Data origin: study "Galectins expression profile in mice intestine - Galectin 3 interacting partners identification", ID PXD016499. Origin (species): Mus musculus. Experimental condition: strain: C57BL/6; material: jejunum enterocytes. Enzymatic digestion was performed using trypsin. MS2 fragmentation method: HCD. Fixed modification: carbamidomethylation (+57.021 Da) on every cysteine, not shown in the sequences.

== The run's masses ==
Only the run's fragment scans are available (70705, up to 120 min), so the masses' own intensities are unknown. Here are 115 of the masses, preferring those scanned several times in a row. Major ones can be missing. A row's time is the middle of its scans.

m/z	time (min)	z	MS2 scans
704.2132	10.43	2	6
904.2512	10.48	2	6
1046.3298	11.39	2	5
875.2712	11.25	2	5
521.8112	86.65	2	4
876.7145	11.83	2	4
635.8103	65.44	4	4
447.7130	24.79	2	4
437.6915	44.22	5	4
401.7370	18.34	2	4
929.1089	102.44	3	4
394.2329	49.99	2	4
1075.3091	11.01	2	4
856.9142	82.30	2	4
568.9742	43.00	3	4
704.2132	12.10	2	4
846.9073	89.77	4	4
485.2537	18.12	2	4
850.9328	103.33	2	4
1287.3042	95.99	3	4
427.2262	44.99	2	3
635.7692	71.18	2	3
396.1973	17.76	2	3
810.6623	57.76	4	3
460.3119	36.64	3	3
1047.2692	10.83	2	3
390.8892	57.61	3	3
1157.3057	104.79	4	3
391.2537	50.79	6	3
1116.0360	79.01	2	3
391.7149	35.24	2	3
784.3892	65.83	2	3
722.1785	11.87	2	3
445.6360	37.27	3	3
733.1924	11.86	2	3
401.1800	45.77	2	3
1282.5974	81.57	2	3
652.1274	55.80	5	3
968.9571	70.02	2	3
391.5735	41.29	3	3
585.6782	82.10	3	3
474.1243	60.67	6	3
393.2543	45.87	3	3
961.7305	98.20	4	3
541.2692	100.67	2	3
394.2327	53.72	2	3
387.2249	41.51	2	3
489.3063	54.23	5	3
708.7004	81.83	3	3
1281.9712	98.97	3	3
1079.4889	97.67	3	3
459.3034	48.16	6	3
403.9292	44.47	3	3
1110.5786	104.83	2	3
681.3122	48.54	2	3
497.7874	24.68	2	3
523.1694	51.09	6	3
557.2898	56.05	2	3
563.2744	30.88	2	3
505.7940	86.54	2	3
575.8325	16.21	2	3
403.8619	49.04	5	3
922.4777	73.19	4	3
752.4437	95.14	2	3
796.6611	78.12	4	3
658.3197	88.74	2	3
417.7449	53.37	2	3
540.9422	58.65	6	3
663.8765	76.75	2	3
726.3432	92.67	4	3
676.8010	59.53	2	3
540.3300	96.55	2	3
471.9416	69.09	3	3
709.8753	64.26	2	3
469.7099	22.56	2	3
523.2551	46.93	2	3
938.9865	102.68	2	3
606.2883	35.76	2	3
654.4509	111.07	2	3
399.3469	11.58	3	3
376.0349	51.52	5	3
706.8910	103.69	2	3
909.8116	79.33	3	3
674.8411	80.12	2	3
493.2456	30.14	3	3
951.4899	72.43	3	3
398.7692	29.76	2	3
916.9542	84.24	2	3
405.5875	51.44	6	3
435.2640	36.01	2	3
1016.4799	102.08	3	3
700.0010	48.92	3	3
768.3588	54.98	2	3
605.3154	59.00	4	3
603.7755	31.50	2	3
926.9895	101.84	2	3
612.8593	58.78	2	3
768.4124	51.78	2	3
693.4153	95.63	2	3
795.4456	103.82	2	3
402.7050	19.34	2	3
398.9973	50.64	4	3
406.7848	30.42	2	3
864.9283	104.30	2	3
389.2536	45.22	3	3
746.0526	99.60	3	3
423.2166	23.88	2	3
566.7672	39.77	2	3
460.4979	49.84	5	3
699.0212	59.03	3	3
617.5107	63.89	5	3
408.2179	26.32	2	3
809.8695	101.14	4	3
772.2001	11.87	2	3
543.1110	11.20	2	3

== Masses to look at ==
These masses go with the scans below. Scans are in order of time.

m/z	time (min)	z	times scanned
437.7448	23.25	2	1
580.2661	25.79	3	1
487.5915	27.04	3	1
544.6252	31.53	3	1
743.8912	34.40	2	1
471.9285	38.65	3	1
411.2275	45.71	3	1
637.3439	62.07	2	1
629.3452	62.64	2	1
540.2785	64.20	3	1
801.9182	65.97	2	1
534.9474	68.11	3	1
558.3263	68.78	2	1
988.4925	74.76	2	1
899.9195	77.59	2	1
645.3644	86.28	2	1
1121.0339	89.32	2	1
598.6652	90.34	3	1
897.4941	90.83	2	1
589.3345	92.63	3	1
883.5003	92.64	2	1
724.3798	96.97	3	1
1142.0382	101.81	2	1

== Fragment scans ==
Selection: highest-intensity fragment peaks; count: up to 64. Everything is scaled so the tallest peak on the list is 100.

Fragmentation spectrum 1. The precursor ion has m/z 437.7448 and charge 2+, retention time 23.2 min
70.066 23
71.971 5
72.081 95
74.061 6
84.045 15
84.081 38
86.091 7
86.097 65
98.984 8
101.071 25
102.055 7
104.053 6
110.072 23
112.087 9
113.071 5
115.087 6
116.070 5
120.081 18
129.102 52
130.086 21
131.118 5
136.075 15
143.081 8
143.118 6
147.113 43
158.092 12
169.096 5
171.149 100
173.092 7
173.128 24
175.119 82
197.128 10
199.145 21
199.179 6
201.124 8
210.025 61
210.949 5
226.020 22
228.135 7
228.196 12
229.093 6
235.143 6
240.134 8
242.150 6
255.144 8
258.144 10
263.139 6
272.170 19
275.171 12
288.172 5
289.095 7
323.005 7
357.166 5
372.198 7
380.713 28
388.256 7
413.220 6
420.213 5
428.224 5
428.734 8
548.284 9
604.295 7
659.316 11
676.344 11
Interpretation: VVQCLQK (prob. 99%)
Assignments: a2 = 171.15, Imm-V = 72.08, Imm-L/I = 86.10, y1-H2O = 129.10, y1 = 147.11, Imm-K-NH3 = 84.08, Imm-Q = 101.07, y1-NH3 = 130.09, b2 = 199.15, Imm-Q-NH3 = 84.05, y2 = 275.17, y5 = 676.34, y5-NH3 = 659.32, y2-NH3 = 258.14, y4 = 548.28, y3 = 388.26

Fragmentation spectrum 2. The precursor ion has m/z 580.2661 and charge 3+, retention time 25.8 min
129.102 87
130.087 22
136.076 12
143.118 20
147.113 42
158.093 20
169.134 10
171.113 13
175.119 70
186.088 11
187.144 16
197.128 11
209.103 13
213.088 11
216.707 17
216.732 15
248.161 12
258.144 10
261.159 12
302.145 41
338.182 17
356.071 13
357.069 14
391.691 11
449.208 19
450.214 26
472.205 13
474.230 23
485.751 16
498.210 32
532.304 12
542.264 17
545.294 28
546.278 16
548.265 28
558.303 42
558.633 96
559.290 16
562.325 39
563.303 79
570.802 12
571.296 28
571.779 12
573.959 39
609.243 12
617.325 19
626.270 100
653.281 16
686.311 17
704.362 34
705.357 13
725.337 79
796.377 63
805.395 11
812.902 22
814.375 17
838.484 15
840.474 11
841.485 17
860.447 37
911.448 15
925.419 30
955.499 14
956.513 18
Interpretation: GSSKNPDQEAVQCYR (prob. 99%)
Assignments: y4 = 626.27, y5 = 725.34, y1 = 175.12, y6 = 796.38, y3 = 498.21, y7 = 925.42, b5 = 474.23, y1-NH3 = 158.09, y2 = 338.18, b7 = 686.31, b8 = 814.38, b9^2+ = 472.21, Imm-Y = 136.08, y4-NH3 = 609.24

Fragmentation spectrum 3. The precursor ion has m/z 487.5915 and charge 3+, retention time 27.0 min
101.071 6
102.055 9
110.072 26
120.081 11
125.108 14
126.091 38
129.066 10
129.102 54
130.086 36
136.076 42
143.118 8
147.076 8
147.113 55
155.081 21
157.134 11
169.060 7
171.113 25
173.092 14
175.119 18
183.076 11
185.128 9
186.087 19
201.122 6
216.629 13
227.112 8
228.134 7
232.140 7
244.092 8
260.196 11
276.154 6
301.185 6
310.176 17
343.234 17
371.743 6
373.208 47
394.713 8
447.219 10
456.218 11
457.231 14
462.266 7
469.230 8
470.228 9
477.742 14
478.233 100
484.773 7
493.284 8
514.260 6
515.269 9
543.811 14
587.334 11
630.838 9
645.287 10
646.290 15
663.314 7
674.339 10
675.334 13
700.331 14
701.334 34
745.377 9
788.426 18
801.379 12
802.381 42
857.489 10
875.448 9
Interpretation: EASSTQDTGKLPVK (prob. 99%)
Assignments: y1 = 147.11, y1-H2O = 129.10, y1-NH3 = 130.09, y3 = 343.23, y10^2+ = 543.81, a2 = 173.09, y11^2+ = 587.33, b2-H2O = 183.08, y12^2+ = 630.84, a1 = 102.06, y9^2+ = 493.28, y9-NH3^2+ = 484.77, Imm-Q = 101.07, y7^2+ = 371.74

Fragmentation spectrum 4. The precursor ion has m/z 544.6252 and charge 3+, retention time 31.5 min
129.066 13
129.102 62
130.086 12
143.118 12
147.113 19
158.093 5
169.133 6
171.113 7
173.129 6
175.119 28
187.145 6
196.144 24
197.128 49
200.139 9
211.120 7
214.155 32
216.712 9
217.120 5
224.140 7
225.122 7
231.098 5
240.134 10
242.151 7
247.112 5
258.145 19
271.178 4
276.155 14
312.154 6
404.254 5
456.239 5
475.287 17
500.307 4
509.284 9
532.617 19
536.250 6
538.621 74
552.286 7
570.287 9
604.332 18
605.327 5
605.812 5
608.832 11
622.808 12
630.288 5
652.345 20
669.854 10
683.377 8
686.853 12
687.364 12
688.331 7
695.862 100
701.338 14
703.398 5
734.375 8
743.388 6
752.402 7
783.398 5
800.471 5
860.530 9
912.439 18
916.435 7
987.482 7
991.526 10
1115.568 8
Interpretation: QISSLRDEVEAKEK (prob. 99%)
Assignments: y12^2+ = 695.86, p-H2O^3+ = 538.62, y1-H2O = 129.10, a2 = 214.16, y11^2+ = 652.35, y2-H2O = 258.15, y1 = 147.11, y5 = 604.33, b8-NH3 = 912.44, y4 = 475.29, y2 = 276.16, y1-NH3 = 130.09, y12-H2O^2+ = 686.85, y10^2+ = 608.83, b12-H2O^2+ = 669.85, int. AK = 200.14, b10-H2O^2+ = 570.29, b13-H2O^2+ = 734.38, b2-H2O = 224.14, y13^2+ = 752.40, b2 = 242.15, b2-NH3 = 225.12, y9^2+ = 552.29, b3-NH3 = 312.15, b13^2+ = 743.39, b8-H2O^2+ = 456.24, y6 = 703.40, y3 = 404.25, b11-H2O^2+ = 605.81, b7-NH3 = 783.40

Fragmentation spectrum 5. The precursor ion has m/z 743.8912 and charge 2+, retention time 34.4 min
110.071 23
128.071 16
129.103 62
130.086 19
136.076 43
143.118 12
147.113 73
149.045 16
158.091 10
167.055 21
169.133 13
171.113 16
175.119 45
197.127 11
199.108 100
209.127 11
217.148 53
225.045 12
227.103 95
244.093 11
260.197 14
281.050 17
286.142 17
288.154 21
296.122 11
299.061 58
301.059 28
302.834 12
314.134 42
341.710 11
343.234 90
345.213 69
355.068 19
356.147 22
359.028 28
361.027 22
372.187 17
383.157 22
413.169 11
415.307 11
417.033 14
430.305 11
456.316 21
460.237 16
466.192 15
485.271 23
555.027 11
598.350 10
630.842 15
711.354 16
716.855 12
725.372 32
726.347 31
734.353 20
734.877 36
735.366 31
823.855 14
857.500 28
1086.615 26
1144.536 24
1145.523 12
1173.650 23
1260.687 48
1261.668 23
Relative to scan 3, the neutral mass is about 26.02 Da heavier. Shared peaks include scan 3's y1, y3 and y12^2+.
Interpretation: (+26.02)-EASSTQDTGKLPVK (prob. 85%)
Assignments: a2 = 199.11, b2 = 227.10, y3 = 343.23, y1 = 147.11, y1-H2O = 129.10, y12 = 1260.69, b3 = 314.13, p-H2O^2+ = 734.88, y8 = 857.50, y10 = 1086.62, b11 = 1144.54, y11 = 1173.65, b4-H2O = 383.16, y4 = 456.32, y1-NH3 = 130.09, a3 = 286.14, a1 = 128.07, y12^2+ = 630.84, int. PV-CO = 169.13, int. QD = 244.09, int. PV = 197.13, b3-H2O = 296.12

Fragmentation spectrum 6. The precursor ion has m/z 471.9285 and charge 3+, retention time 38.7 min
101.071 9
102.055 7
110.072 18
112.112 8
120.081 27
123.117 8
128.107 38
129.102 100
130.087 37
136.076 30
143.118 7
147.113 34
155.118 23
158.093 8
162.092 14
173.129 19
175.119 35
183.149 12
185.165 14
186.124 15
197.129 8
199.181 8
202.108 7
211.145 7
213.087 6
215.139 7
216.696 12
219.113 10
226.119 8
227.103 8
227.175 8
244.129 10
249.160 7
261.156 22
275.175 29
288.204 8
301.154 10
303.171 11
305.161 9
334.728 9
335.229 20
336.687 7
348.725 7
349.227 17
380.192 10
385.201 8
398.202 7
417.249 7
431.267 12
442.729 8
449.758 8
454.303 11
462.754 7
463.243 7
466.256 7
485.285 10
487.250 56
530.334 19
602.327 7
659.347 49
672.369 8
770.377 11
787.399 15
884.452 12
Interpretation: (+26.02)-LYKVPDGKPENK (prob. 85%)
Assignments: y1-H2O = 129.10, y4 = 487.25, y1-NH3 = 130.09, y1 = 147.11, Imm-Y = 136.08, a2 = 275.18, y2 = 261.16, b4 = 530.33, y7 = 787.40, y8 = 884.45, b3 = 431.27, y7-NH3 = 770.38, b2 = 303.17, int. DGK = 301.15, y4^2+ = 244.13, y8^2+ = 442.73, y6 = 672.37, a1 = 112.11, y7-H2O^2+ = 385.20, int. PDGK = 398.20, y6^2+ = 336.69, p-NH3^3+ = 466.26, Imm-E = 102.06

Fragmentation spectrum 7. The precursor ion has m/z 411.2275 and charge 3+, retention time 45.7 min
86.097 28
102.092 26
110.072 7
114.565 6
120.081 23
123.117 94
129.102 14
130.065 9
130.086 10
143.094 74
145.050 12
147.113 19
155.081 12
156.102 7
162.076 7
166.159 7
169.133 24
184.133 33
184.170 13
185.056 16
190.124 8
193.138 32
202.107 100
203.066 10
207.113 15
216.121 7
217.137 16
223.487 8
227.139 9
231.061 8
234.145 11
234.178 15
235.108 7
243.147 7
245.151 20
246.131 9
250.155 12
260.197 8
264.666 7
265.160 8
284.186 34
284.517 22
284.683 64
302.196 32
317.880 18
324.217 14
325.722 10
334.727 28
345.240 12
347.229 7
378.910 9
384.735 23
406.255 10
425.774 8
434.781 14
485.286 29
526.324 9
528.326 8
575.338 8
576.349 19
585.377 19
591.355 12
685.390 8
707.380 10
Interpretation: EASFVLHTISK (prob. 90%)
Assignments: Imm-L/I = 86.10, Imm-F = 120.08, y1 = 147.11, y1-H2O = 129.10, y2 = 234.15, y1-NH3 = 130.09, Imm-H = 110.07, y3 = 347.23

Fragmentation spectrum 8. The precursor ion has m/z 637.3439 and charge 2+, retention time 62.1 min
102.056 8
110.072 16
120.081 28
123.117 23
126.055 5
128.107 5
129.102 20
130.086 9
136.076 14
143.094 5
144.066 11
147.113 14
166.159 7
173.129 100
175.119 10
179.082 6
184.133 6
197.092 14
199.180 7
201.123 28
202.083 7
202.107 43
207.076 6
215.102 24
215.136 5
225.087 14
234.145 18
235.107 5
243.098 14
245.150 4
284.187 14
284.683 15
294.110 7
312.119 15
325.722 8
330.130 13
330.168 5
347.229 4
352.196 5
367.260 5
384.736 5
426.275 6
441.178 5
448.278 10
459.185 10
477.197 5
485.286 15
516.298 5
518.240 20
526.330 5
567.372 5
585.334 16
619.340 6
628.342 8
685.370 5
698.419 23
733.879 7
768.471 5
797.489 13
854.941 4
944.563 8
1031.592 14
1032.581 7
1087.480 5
Compared with scan 7, the neutral mass is about 42.01 Da heavier. Shared peaks include scan 7's y1, y2 and y3.
Interpretation: (+42.01)-EASFVLHTISK (prob. 80%)
Assignments: Imm-F = 120.08, a2 = 215.10, y6 = 698.42, y1-H2O = 129.10, y2 = 234.15, Imm-H = 110.07, y5 = 585.33, b3-H2O = 312.12, b2 = 243.10, y1 = 147.11, y9 = 1031.59, b2-H2O = 225.09, y7 = 797.49, b3 = 330.13, a1 = 144.07, b4-H2O = 459.19, y4 = 448.28, y1-NH3 = 130.09, Imm-E = 102.06, y8 = 944.56, p-H2O^2+ = 628.34, int. LHT = 352.20, b4 = 477.20, y9^2+ = 516.30, y3 = 347.23

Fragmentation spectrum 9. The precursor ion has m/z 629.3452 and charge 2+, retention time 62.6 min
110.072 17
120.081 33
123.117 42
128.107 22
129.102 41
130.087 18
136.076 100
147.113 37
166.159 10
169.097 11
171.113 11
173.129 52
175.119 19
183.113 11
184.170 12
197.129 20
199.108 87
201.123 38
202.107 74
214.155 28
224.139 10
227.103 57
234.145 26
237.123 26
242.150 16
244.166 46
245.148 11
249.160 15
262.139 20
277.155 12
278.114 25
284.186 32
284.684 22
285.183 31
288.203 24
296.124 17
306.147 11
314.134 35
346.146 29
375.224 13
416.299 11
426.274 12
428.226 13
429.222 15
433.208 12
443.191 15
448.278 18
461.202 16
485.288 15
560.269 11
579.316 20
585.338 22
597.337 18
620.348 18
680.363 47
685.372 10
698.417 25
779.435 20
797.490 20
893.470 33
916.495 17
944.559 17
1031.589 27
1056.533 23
Interpretation: (+26.02)-EASFVLHTISK (prob. 85%)
Assignments: a2 = 199.11, b2 = 227.10, y1-H2O = 129.10, y1 = 147.11, b3 = 314.13, Imm-F = 120.08, y9 = 1031.59, y2 = 234.15, y6 = 698.42, y5 = 585.34, y7 = 797.49, p-H2O^2+ = 620.35, y4 = 448.28, y1-NH3 = 130.09, b3-H2O = 296.12, y8 = 944.56, Imm-H = 110.07, b4 = 461.20, b4-H2O = 443.19, a4 = 433.21, b5 = 560.27, int. ASF = 306.15

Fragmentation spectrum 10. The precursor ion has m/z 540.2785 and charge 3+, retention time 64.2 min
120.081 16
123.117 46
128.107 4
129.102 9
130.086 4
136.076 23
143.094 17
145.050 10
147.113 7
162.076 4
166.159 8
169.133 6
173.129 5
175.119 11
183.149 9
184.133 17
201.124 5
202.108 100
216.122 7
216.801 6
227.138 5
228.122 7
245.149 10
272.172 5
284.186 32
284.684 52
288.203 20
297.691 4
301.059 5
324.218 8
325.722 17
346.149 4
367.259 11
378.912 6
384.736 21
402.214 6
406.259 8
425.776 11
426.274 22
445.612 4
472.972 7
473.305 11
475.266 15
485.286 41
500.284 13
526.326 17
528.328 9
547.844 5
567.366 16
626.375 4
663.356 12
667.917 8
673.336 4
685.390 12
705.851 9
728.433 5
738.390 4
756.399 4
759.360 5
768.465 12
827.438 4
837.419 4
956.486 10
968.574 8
Interpretation: (+42.01)-RLYPPSAEYPDLR (prob. 25%)
Assignments: Imm-Y = 136.08, y2 = 288.20, b3 = 475.27, y4 = 500.28, y5 = 663.36, y1 = 175.12, b8 = 956.49, b7 = 827.44, b6-H2O = 738.39, b6 = 756.40

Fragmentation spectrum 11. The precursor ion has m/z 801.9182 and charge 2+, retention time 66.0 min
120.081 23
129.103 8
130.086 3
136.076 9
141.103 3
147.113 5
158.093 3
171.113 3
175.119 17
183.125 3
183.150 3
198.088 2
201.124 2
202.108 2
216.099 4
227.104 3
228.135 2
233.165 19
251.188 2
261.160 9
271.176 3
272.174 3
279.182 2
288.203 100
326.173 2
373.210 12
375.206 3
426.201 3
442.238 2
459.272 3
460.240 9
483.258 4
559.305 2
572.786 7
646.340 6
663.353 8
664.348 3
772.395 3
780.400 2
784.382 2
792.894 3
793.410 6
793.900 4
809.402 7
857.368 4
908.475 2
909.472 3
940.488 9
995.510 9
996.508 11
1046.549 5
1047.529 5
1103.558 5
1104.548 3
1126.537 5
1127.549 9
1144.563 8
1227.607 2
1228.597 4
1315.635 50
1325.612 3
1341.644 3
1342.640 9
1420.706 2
Interpretation: (+26.02)-RLYPPSAEYPDLR (prob. 85%)
Assignments: y2 = 288.20, b11 = 1315.64, y1 = 175.12, Imm-Y = 136.08, b8 = 940.49, y10-NH3 = 1127.55, y5 = 663.35, y10 = 1144.56, y10^2+ = 572.79, p-NH3^2+ = 793.41, b9 = 1103.56, y4-NH3 = 483.26, b1 = 183.13, y2-NH3 = 271.18, y1-NH3 = 158.09, b3 = 459.27, y12 = 1420.71, b2-NH3 = 279.18, int. PDL = 326.17

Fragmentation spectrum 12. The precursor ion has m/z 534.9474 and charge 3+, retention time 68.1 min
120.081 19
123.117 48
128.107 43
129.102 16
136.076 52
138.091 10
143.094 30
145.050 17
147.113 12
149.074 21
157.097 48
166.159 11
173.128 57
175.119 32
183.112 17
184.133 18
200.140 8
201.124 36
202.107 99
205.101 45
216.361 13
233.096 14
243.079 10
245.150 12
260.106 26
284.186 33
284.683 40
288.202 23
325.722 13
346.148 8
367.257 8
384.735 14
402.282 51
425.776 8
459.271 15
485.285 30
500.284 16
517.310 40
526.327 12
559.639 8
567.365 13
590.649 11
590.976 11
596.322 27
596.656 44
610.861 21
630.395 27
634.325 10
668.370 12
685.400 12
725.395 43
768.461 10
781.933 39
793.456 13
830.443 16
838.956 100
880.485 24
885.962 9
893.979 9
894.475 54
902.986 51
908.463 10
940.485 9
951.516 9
Interpretation: (+26.02)-RLYPPSAEYPDLR (prob. 35%)
Assignments: Imm-Y = 136.08, y1 = 175.12, y2 = 288.20, y4 = 500.28, b3 = 459.27, b8 = 940.49

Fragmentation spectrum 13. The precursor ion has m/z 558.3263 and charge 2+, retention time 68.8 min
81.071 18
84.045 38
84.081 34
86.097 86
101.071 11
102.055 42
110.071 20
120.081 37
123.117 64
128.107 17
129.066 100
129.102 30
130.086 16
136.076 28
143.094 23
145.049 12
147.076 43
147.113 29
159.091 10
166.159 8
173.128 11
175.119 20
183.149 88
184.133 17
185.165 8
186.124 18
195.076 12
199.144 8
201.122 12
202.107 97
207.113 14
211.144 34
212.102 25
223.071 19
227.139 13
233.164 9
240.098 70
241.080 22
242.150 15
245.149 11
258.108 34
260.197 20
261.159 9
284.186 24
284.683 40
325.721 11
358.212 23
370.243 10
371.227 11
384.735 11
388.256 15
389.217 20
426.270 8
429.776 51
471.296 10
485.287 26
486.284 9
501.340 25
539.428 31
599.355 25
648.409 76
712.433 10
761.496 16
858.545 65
Interpretation: EQPIFLQLK (prob. 99%)
Assignments: Imm-L/I = 86.10, y5 = 648.41, b2-H2O = 240.10, y7 = 858.55, y7^2+ = 429.78, a1 = 102.06, Imm-E-H2O = 84.05, Imm-F = 120.08, Imm-K-NH3 = 84.08, b2 = 258.11, y1-H2O = 129.10, y1 = 147.11, y8-NH3^2+ = 485.29, y4 = 501.34, int. PIFLQ = 599.36, int. PIF = 358.21, b2-NH3 = 241.08, int. FLQ = 389.22, y2 = 260.20, y6 = 761.50, y1-NH3 = 130.09, y3 = 388.26, y3-NH3 = 371.23, Imm-Q = 101.07, int. PIFL = 471.30, y3-H2O = 370.24

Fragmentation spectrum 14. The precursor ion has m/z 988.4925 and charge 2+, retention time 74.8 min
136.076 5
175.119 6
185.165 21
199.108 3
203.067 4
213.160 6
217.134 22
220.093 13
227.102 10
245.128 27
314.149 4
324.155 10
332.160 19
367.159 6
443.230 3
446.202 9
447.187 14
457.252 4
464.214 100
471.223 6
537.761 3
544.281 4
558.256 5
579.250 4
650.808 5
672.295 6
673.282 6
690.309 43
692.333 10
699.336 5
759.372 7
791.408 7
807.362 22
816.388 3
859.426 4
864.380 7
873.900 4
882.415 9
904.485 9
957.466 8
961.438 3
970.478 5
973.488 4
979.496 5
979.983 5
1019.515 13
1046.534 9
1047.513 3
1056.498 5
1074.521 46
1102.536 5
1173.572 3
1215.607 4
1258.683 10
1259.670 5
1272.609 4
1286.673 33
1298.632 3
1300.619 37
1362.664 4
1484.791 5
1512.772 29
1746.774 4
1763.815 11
Interpretation: VIPSQEHLDGPLPEPFSN (prob. 99%)
Assignments: y4 = 464.21, y6 = 690.31, b12 = 1286.67, b14 = 1512.77, int. PF = 245.13, int. PF-CO = 217.13, a2 = 185.17, int. PFS = 332.16, y4-NH3 = 447.19, y2 = 220.09, b9 = 1019.52, y16 = 1763.82, int. PSQEHL = 692.33, int. PEP = 324.16, a12 = 1258.68, int. PE = 227.10, y16^2+ = 882.42, b8 = 904.49, y4-H2O = 446.20, y9 = 957.47, b7 = 791.41, y3 = 367.16, int. PEPF = 471.22, b2 = 213.16, y6-H2O = 672.30, y6-NH3 = 673.28, p-H2O^2+ = 979.50, p-NH3^2+ = 979.98, int. PEPFS = 558.26, int. PSQEH = 579.25, y2-NH3 = 203.07, y16-NH3^2+ = 873.90, int. PFS-H2O = 314.15, int. PE-CO = 199.11

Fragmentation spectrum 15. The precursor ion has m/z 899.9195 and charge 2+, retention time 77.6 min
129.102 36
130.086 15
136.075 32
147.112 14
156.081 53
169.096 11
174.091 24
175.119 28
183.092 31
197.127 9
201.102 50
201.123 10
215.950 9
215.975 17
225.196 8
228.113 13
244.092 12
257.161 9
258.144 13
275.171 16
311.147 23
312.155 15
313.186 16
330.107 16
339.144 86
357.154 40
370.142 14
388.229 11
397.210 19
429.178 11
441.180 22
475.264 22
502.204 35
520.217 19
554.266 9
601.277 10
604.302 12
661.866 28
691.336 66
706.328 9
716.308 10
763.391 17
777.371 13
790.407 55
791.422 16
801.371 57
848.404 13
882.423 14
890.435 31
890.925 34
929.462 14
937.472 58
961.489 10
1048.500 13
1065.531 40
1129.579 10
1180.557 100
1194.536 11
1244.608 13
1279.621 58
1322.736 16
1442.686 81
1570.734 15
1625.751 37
Interpretation: (+42.01)-WQYVDQFVSESGGVR (prob. 85%)
Assignments: y11 = 1180.56, b2-H2O = 339.14, y13 = 1442.69, y7 = 691.34, y9 = 937.47, y12 = 1279.62, y8 = 790.41, a1 = 201.10, y10 = 1065.53, b2 = 357.15, b3-H2O = 502.20, p-H2O^2+ = 890.93, Imm-Y = 136.08, y1 = 175.12, y5 = 475.26, b3 = 520.22, y14 = 1570.73, y14-NH3^2+ = 777.37, y10-NH3 = 1048.50, y6 = 604.30, int. DQ = 244.09, y4 = 388.23, b5-H2O = 716.31, b4-H2O = 601.28, y2-NH3 = 257.16

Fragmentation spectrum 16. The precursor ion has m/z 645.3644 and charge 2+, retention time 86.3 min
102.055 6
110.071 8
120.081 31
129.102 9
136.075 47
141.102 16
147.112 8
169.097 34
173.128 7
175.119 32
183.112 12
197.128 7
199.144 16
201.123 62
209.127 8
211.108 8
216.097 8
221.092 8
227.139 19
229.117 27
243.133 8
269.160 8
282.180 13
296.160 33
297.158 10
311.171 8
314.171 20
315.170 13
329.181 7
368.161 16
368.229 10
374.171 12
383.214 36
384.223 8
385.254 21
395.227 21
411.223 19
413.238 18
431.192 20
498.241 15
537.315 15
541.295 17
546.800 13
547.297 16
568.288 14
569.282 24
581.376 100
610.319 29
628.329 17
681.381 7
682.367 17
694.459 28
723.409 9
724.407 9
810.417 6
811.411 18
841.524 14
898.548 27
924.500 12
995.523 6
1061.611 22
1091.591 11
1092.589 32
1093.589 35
Interpretation: EVYGFLPVPLR (prob. 99%)
Assignments: y5 = 581.38, a2 = 201.12, Imm-Y = 136.08, y1 = 175.12, Imm-F = 120.08, y6 = 694.46, y8 = 898.55, b2 = 229.12, y9 = 1061.61, y3 = 385.25, b4-H2O = 431.19, int. YGF = 368.16, y7 = 841.52, b3-H2O = 374.17, y3-NH3 = 368.23, b2-H2O = 211.11, a1 = 102.06

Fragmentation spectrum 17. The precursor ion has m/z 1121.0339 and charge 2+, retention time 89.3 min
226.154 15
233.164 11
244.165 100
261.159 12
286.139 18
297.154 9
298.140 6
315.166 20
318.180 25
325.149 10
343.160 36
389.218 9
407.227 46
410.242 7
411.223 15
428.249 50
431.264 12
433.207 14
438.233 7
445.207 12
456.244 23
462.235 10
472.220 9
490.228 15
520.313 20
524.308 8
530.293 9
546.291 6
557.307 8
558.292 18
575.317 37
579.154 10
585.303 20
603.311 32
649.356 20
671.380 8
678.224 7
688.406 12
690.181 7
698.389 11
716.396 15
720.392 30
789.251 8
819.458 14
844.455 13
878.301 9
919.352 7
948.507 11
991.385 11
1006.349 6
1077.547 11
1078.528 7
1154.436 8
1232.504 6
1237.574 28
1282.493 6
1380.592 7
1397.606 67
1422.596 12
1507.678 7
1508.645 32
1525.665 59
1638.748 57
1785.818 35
Interpretation: LGDGLFLQCCEEVAELYPK (prob. 99%)
Assignments: y2 = 244.17, y11 = 1397.61, y12 = 1525.67, y13 = 1638.75, a5 = 428.25, y3 = 407.23, a6 = 575.32, b4 = 343.16, y14 = 1785.82, y12-NH3 = 1508.65, b6 = 603.31, y6 = 720.39, y10 = 1237.57, int. GLF = 318.18, b5 = 456.24, y4 = 520.31, b6-H2O = 585.30, a4 = 315.17, y5 = 649.36, b3 = 286.14, b7 = 716.40, y2-H2O = 226.15, int. DGLF = 433.21, y7 = 819.46, b8 = 844.46, b12 = 1422.60, int. LF = 261.16, int. GLFL = 431.26, a7 = 688.41, y8 = 948.51, y9 = 1077.55, int. LF-CO = 233.16, b7-H2O = 698.39, int. CCEE = 579.15, b4-H2O = 325.15, y3-H2O = 389.22, b5-H2O = 438.23

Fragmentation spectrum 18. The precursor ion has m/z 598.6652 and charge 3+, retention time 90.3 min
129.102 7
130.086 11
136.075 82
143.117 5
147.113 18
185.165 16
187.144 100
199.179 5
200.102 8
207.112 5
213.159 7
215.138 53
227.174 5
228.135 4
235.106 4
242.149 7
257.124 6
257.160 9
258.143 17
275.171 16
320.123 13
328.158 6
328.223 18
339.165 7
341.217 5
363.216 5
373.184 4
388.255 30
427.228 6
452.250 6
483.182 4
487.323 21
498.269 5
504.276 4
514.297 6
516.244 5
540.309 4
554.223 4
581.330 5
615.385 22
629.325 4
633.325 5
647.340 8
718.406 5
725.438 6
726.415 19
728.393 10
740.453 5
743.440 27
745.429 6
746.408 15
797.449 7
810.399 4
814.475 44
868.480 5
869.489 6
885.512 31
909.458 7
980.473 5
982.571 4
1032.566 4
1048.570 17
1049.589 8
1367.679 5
Interpretation: TLLVDGFYAAQQVLQK (prob. 99%)
Assignments: a2 = 187.14, Imm-Y = 136.08, b2 = 215.14, y7 = 814.48, y8 = 885.51, y3 = 388.26, y6 = 743.44, y5 = 615.39, y4 = 487.32, y6-NH3 = 726.42, b3 = 328.22, y1 = 147.11, y2-NH3 = 258.14, y9 = 1048.57, y2 = 275.17, int. LV-CO = 185.17, b7 = 746.41, int. DGF = 320.12, y1-NH3 = 130.09, b7-H2O = 728.39, y2-H2O = 257.16, int. AQ = 200.10, int. LV = 213.16, y1-H2O = 129.10, int. LQ = 242.15, y7-NH3 = 797.45, int. QQ = 257.12, int. AQQ = 328.16, int. AQQV = 427.23, y8-NH3 isotope = 869.49, int. QVL = 341.22, y8-NH3 = 868.48, b6-H2O = 581.33, y12 = 1367.68, int. YA-CO = 207.11, int. LL-CO = 199.18, int. LL = 227.17, int. YA = 235.11, int. QV = 228.14

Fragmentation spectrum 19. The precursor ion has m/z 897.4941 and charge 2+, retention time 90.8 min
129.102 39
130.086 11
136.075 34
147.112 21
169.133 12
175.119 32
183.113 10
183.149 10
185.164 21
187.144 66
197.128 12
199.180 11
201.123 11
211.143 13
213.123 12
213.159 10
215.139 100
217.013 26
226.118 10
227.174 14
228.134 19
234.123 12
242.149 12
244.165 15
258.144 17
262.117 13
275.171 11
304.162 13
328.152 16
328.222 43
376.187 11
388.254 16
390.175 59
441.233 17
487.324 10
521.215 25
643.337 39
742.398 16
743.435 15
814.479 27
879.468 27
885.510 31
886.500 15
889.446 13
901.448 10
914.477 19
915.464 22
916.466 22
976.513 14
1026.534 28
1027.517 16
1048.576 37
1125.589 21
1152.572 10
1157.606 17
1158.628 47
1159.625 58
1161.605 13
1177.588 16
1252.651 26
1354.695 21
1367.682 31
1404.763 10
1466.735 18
The same neutral mass as scan 18, in a different charge state and at about the same time. Shared peaks include scan 18's y2, y3, y4, y6, y7, y8, y9 and y12.
Interpretation: TLLVDGFYAAQQVLQK (prob. 99%)
Assignments: b2 = 215.14, a2 = 187.14, b3 = 328.22, y1-H2O = 129.10, y9 = 1048.58, Imm-Y = 136.08, y12 = 1367.68, y8 = 885.51, y7 = 814.48, y11 = 1252.65, y1 = 147.11, y13 = 1466.74, y2-NH3 = 258.14, y3 = 388.25, y6 = 743.44, b11-H2O = 1161.61, b2-H2O = 197.13, y1-NH3 = 130.09, y2 = 275.17, y4 = 487.32

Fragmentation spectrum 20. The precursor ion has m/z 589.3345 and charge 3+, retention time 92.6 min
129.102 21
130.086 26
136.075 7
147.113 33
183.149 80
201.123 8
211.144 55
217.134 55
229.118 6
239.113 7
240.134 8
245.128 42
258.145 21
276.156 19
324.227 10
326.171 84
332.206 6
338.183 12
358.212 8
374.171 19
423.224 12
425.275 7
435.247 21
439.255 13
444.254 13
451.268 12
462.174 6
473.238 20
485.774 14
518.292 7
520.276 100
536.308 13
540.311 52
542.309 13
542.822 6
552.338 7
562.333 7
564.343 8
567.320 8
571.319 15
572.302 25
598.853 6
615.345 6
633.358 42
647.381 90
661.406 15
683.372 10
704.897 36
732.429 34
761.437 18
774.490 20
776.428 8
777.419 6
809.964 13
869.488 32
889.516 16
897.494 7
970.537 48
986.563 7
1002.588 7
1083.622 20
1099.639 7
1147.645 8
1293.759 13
Interpretation: FPLDPLITHVLPFEK (prob. 99%)
Assignments: y4 = 520.28, y11^2+ = 647.38, int. PLD = 326.17, int. PL-CO = 183.15, int. PL = 211.14, a2 = 217.13, y14^3+ = 540.31, y8 = 970.54, y5 = 633.36, b2 = 245.13, y12^2+ = 704.90, y6 = 732.43, y1 = 147.11, y7 = 869.49, y1-NH3 = 130.09, y2-H2O = 258.15, y1-H2O = 129.10, y7^2+ = 435.25, b4 = 473.24, y9 = 1083.62, int. PFE = 374.17, y2 = 276.16, y13^2+ = 761.44, int. PLITHV = 661.41, y8^2+ = 485.77, int. LDPL = 439.26, y11 = 1293.76, y9^2+ = 542.31, y14^2+ = 809.96, int. PLDPL = 536.31, int. ITHV = 451.27, int. THV = 338.18, y3 = 423.22, int. PLI = 324.23, b6 = 683.37, b10^2+ = 567.32, int. LD-CO = 201.12, b3 = 358.21, int. PLIT = 425.28, int. PLITH = 562.33, int. TH = 239.11, y5-H2O = 615.35, int. LD = 229.12, y10^2+ = 598.85

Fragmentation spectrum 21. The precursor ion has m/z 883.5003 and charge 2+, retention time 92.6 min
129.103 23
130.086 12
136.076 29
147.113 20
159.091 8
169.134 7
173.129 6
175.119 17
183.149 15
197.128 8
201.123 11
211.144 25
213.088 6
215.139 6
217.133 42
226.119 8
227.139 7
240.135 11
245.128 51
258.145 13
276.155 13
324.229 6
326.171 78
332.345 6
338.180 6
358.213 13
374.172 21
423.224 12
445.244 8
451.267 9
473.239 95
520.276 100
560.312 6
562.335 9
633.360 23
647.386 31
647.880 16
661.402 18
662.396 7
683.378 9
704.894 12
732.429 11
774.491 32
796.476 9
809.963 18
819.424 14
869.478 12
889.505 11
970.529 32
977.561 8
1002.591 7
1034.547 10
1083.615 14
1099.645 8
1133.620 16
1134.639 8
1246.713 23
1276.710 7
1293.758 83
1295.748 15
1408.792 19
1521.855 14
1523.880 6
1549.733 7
Same neutral mass as scan 20, in a different charge state and at about the same time. The peaks in common include that scan's y6, y7, y8, y9, y11, y11^2+, y12^2+ and y14^2+.
Interpretation: FPLDPLITHVLPFEK (prob. 99%)
Assignments: y4 = 520.28, b4 = 473.24, y11 = 1293.76, int. PLD = 326.17, b2 = 245.13, a2 = 217.13, y8 = 970.53, y11^2+ = 647.39, int. PL = 211.14, b11 = 1246.71, y5 = 633.36, y1-H2O = 129.10, int. PFE = 374.17, y1 = 147.11, y12 = 1408.79, y14^2+ = 809.96, int. PLITHV = 661.40, b10 = 1133.62, int. PL-CO = 183.15, y9 = 1083.62, y13 = 1521.86, y2 = 276.16, b3 = 358.21, y2-H2O = 258.15, y7 = 869.48, y3 = 423.22, y1-NH3 = 130.09, y12^2+ = 704.89, y6 = 732.43, b6 = 683.38, int. PLITH = 562.34, int. ITHV = 451.27, int. IT-H2O = 197.13, a4 = 445.24, y11-NH3 = 1276.71, int. PLI = 324.23, int. IT = 215.14, int. DP = 213.09, int. THV = 338.18

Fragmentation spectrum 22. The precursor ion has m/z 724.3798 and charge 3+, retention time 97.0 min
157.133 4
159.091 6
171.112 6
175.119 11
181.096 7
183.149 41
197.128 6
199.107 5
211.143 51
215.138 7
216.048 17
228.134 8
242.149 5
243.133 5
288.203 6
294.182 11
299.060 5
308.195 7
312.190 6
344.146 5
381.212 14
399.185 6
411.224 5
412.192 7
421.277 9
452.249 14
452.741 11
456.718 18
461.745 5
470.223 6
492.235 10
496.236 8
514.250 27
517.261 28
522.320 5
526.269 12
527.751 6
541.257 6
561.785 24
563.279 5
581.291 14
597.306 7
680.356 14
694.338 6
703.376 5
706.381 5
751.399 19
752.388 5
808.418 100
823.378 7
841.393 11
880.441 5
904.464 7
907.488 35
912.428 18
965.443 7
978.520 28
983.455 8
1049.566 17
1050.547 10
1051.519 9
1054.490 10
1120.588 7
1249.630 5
Interpretation: (+26.02)-LAPITSDPTEAAAVGAVEASFK (prob. 85%)
Assignments: y8 = 808.42, b2 = 211.14, a2 = 183.15, y9 = 907.49, y10 = 978.52, int. PITSD = 514.25, y7 = 751.40, y11 = 1049.57, y4 = 452.25, y5 = 581.29, y6 = 680.36, y3 = 381.21, y2 = 294.18, b4 = 421.28, b10 = 1051.52, int. AVG = 228.13, int. PT-H2O = 181.10, y12 = 1120.59, int. IT = 215.14, b9-H2O = 904.46, b3 = 308.20, int. AV = 171.11, int. IT-H2O = 197.13, int. PTEAA = 470.22, int. PTEA = 399.19, int. PTEAAA = 541.26, int. PIT = 312.19, y13 = 1249.63, b7-H2O = 706.38, int. PT = 199.11, b5 = 522.32, int. AAV = 242.15, y5-H2O = 563.28

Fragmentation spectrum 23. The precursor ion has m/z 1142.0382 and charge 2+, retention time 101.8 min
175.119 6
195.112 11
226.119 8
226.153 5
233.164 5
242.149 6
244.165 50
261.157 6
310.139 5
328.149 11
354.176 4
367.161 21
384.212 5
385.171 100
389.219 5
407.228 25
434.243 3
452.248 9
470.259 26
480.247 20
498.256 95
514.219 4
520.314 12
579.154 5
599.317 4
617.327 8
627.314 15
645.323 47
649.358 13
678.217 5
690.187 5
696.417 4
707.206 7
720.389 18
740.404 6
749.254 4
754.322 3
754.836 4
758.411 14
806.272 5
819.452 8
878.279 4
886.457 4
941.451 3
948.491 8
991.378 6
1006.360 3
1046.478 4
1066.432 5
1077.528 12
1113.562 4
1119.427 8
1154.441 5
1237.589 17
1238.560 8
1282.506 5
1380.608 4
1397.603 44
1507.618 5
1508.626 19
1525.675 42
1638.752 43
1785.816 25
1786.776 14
Against scan 17, the neutral mass is about 42.01 Da heavier. Shared peaks include scan 17's y7, y8, y9, y10, y11, y12, y13 and y14. Moved by the same mass: that scan's b3 to 328.15, b4 to 385.17, b5 to 498.26, b6 to 645.32, b7 to 758.41.
Interpretation: (+42.01)-LGDGLFLQCCEEVAELYPK (prob. 65%)
Assignments: b4 = 385.17, b5 = 498.26, y2 = 244.17, b6 = 645.32, y11 = 1397.60, y13 = 1638.75, y12 = 1525.68, a5 = 470.26, y14 = 1785.82, y3 = 407.23, b4-H2O = 367.16, b5-H2O = 480.25, y12-NH3 = 1508.63, y6 = 720.39, y10 = 1237.59, b6-H2O = 627.31, b7 = 758.41, y5 = 649.36, y9 = 1077.53, y4 = 520.31, b3 = 328.15, b2-H2O = 195.11, y7 = 819.45, y8 = 948.49, a6 = 617.33, b7-H2O = 740.40, int. LQ = 242.15, int. LF = 261.16, y2-H2O = 226.15, int. LF-CO = 233.16, int. CCEE = 579.15, b3-H2O = 310.14, y3-H2O = 389.22, y11-NH3 = 1380.61, b8 = 886.46, y12-NH3^2+ = 754.84, b9 = 1046.48, y15-NH3^2+ = 941.45, y12-H2O^2+ = 754.32

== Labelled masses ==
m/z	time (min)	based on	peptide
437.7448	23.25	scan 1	VVQCLQK
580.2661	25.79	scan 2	GSSKNPDQEAVQCYR
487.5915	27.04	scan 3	EASSTQDTGKLPVK
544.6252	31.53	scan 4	QISSLRDEVEAKEK
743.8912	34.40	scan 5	(+26.02)-EASSTQDTGKLPVK
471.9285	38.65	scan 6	(+26.02)-LYKVPDGKPENK
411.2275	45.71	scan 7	EASFVLHTISK
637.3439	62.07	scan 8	(+42.01)-EASFVLHTISK (uncertain)
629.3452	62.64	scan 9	(+26.02)-EASFVLHTISK
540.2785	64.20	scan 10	(+42.01)-RLYPPSAEYPDLR (only a guess)
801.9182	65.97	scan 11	(+26.02)-RLYPPSAEYPDLR
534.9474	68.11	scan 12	(+26.02)-RLYPPSAEYPDLR (only a guess)
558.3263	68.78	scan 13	EQPIFLQLK
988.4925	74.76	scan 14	VIPSQEHLDGPLPEPFSN
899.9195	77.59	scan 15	(+42.01)-WQYVDQFVSESGGVR
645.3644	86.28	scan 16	EVYGFLPVPLR
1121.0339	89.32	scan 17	LGDGLFLQCCEEVAELYPK
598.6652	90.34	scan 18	TLLVDGFYAAQQVLQK
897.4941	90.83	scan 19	TLLVDGFYAAQQVLQK
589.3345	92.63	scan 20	FPLDPLITHVLPFEK
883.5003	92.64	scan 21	FPLDPLITHVLPFEK
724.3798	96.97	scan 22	(+26.02)-LAPITSDPTEAAAVGAVEASFK
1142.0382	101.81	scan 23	(+42.01)-LGDGLFLQCCEEVAELYPK (uncertain)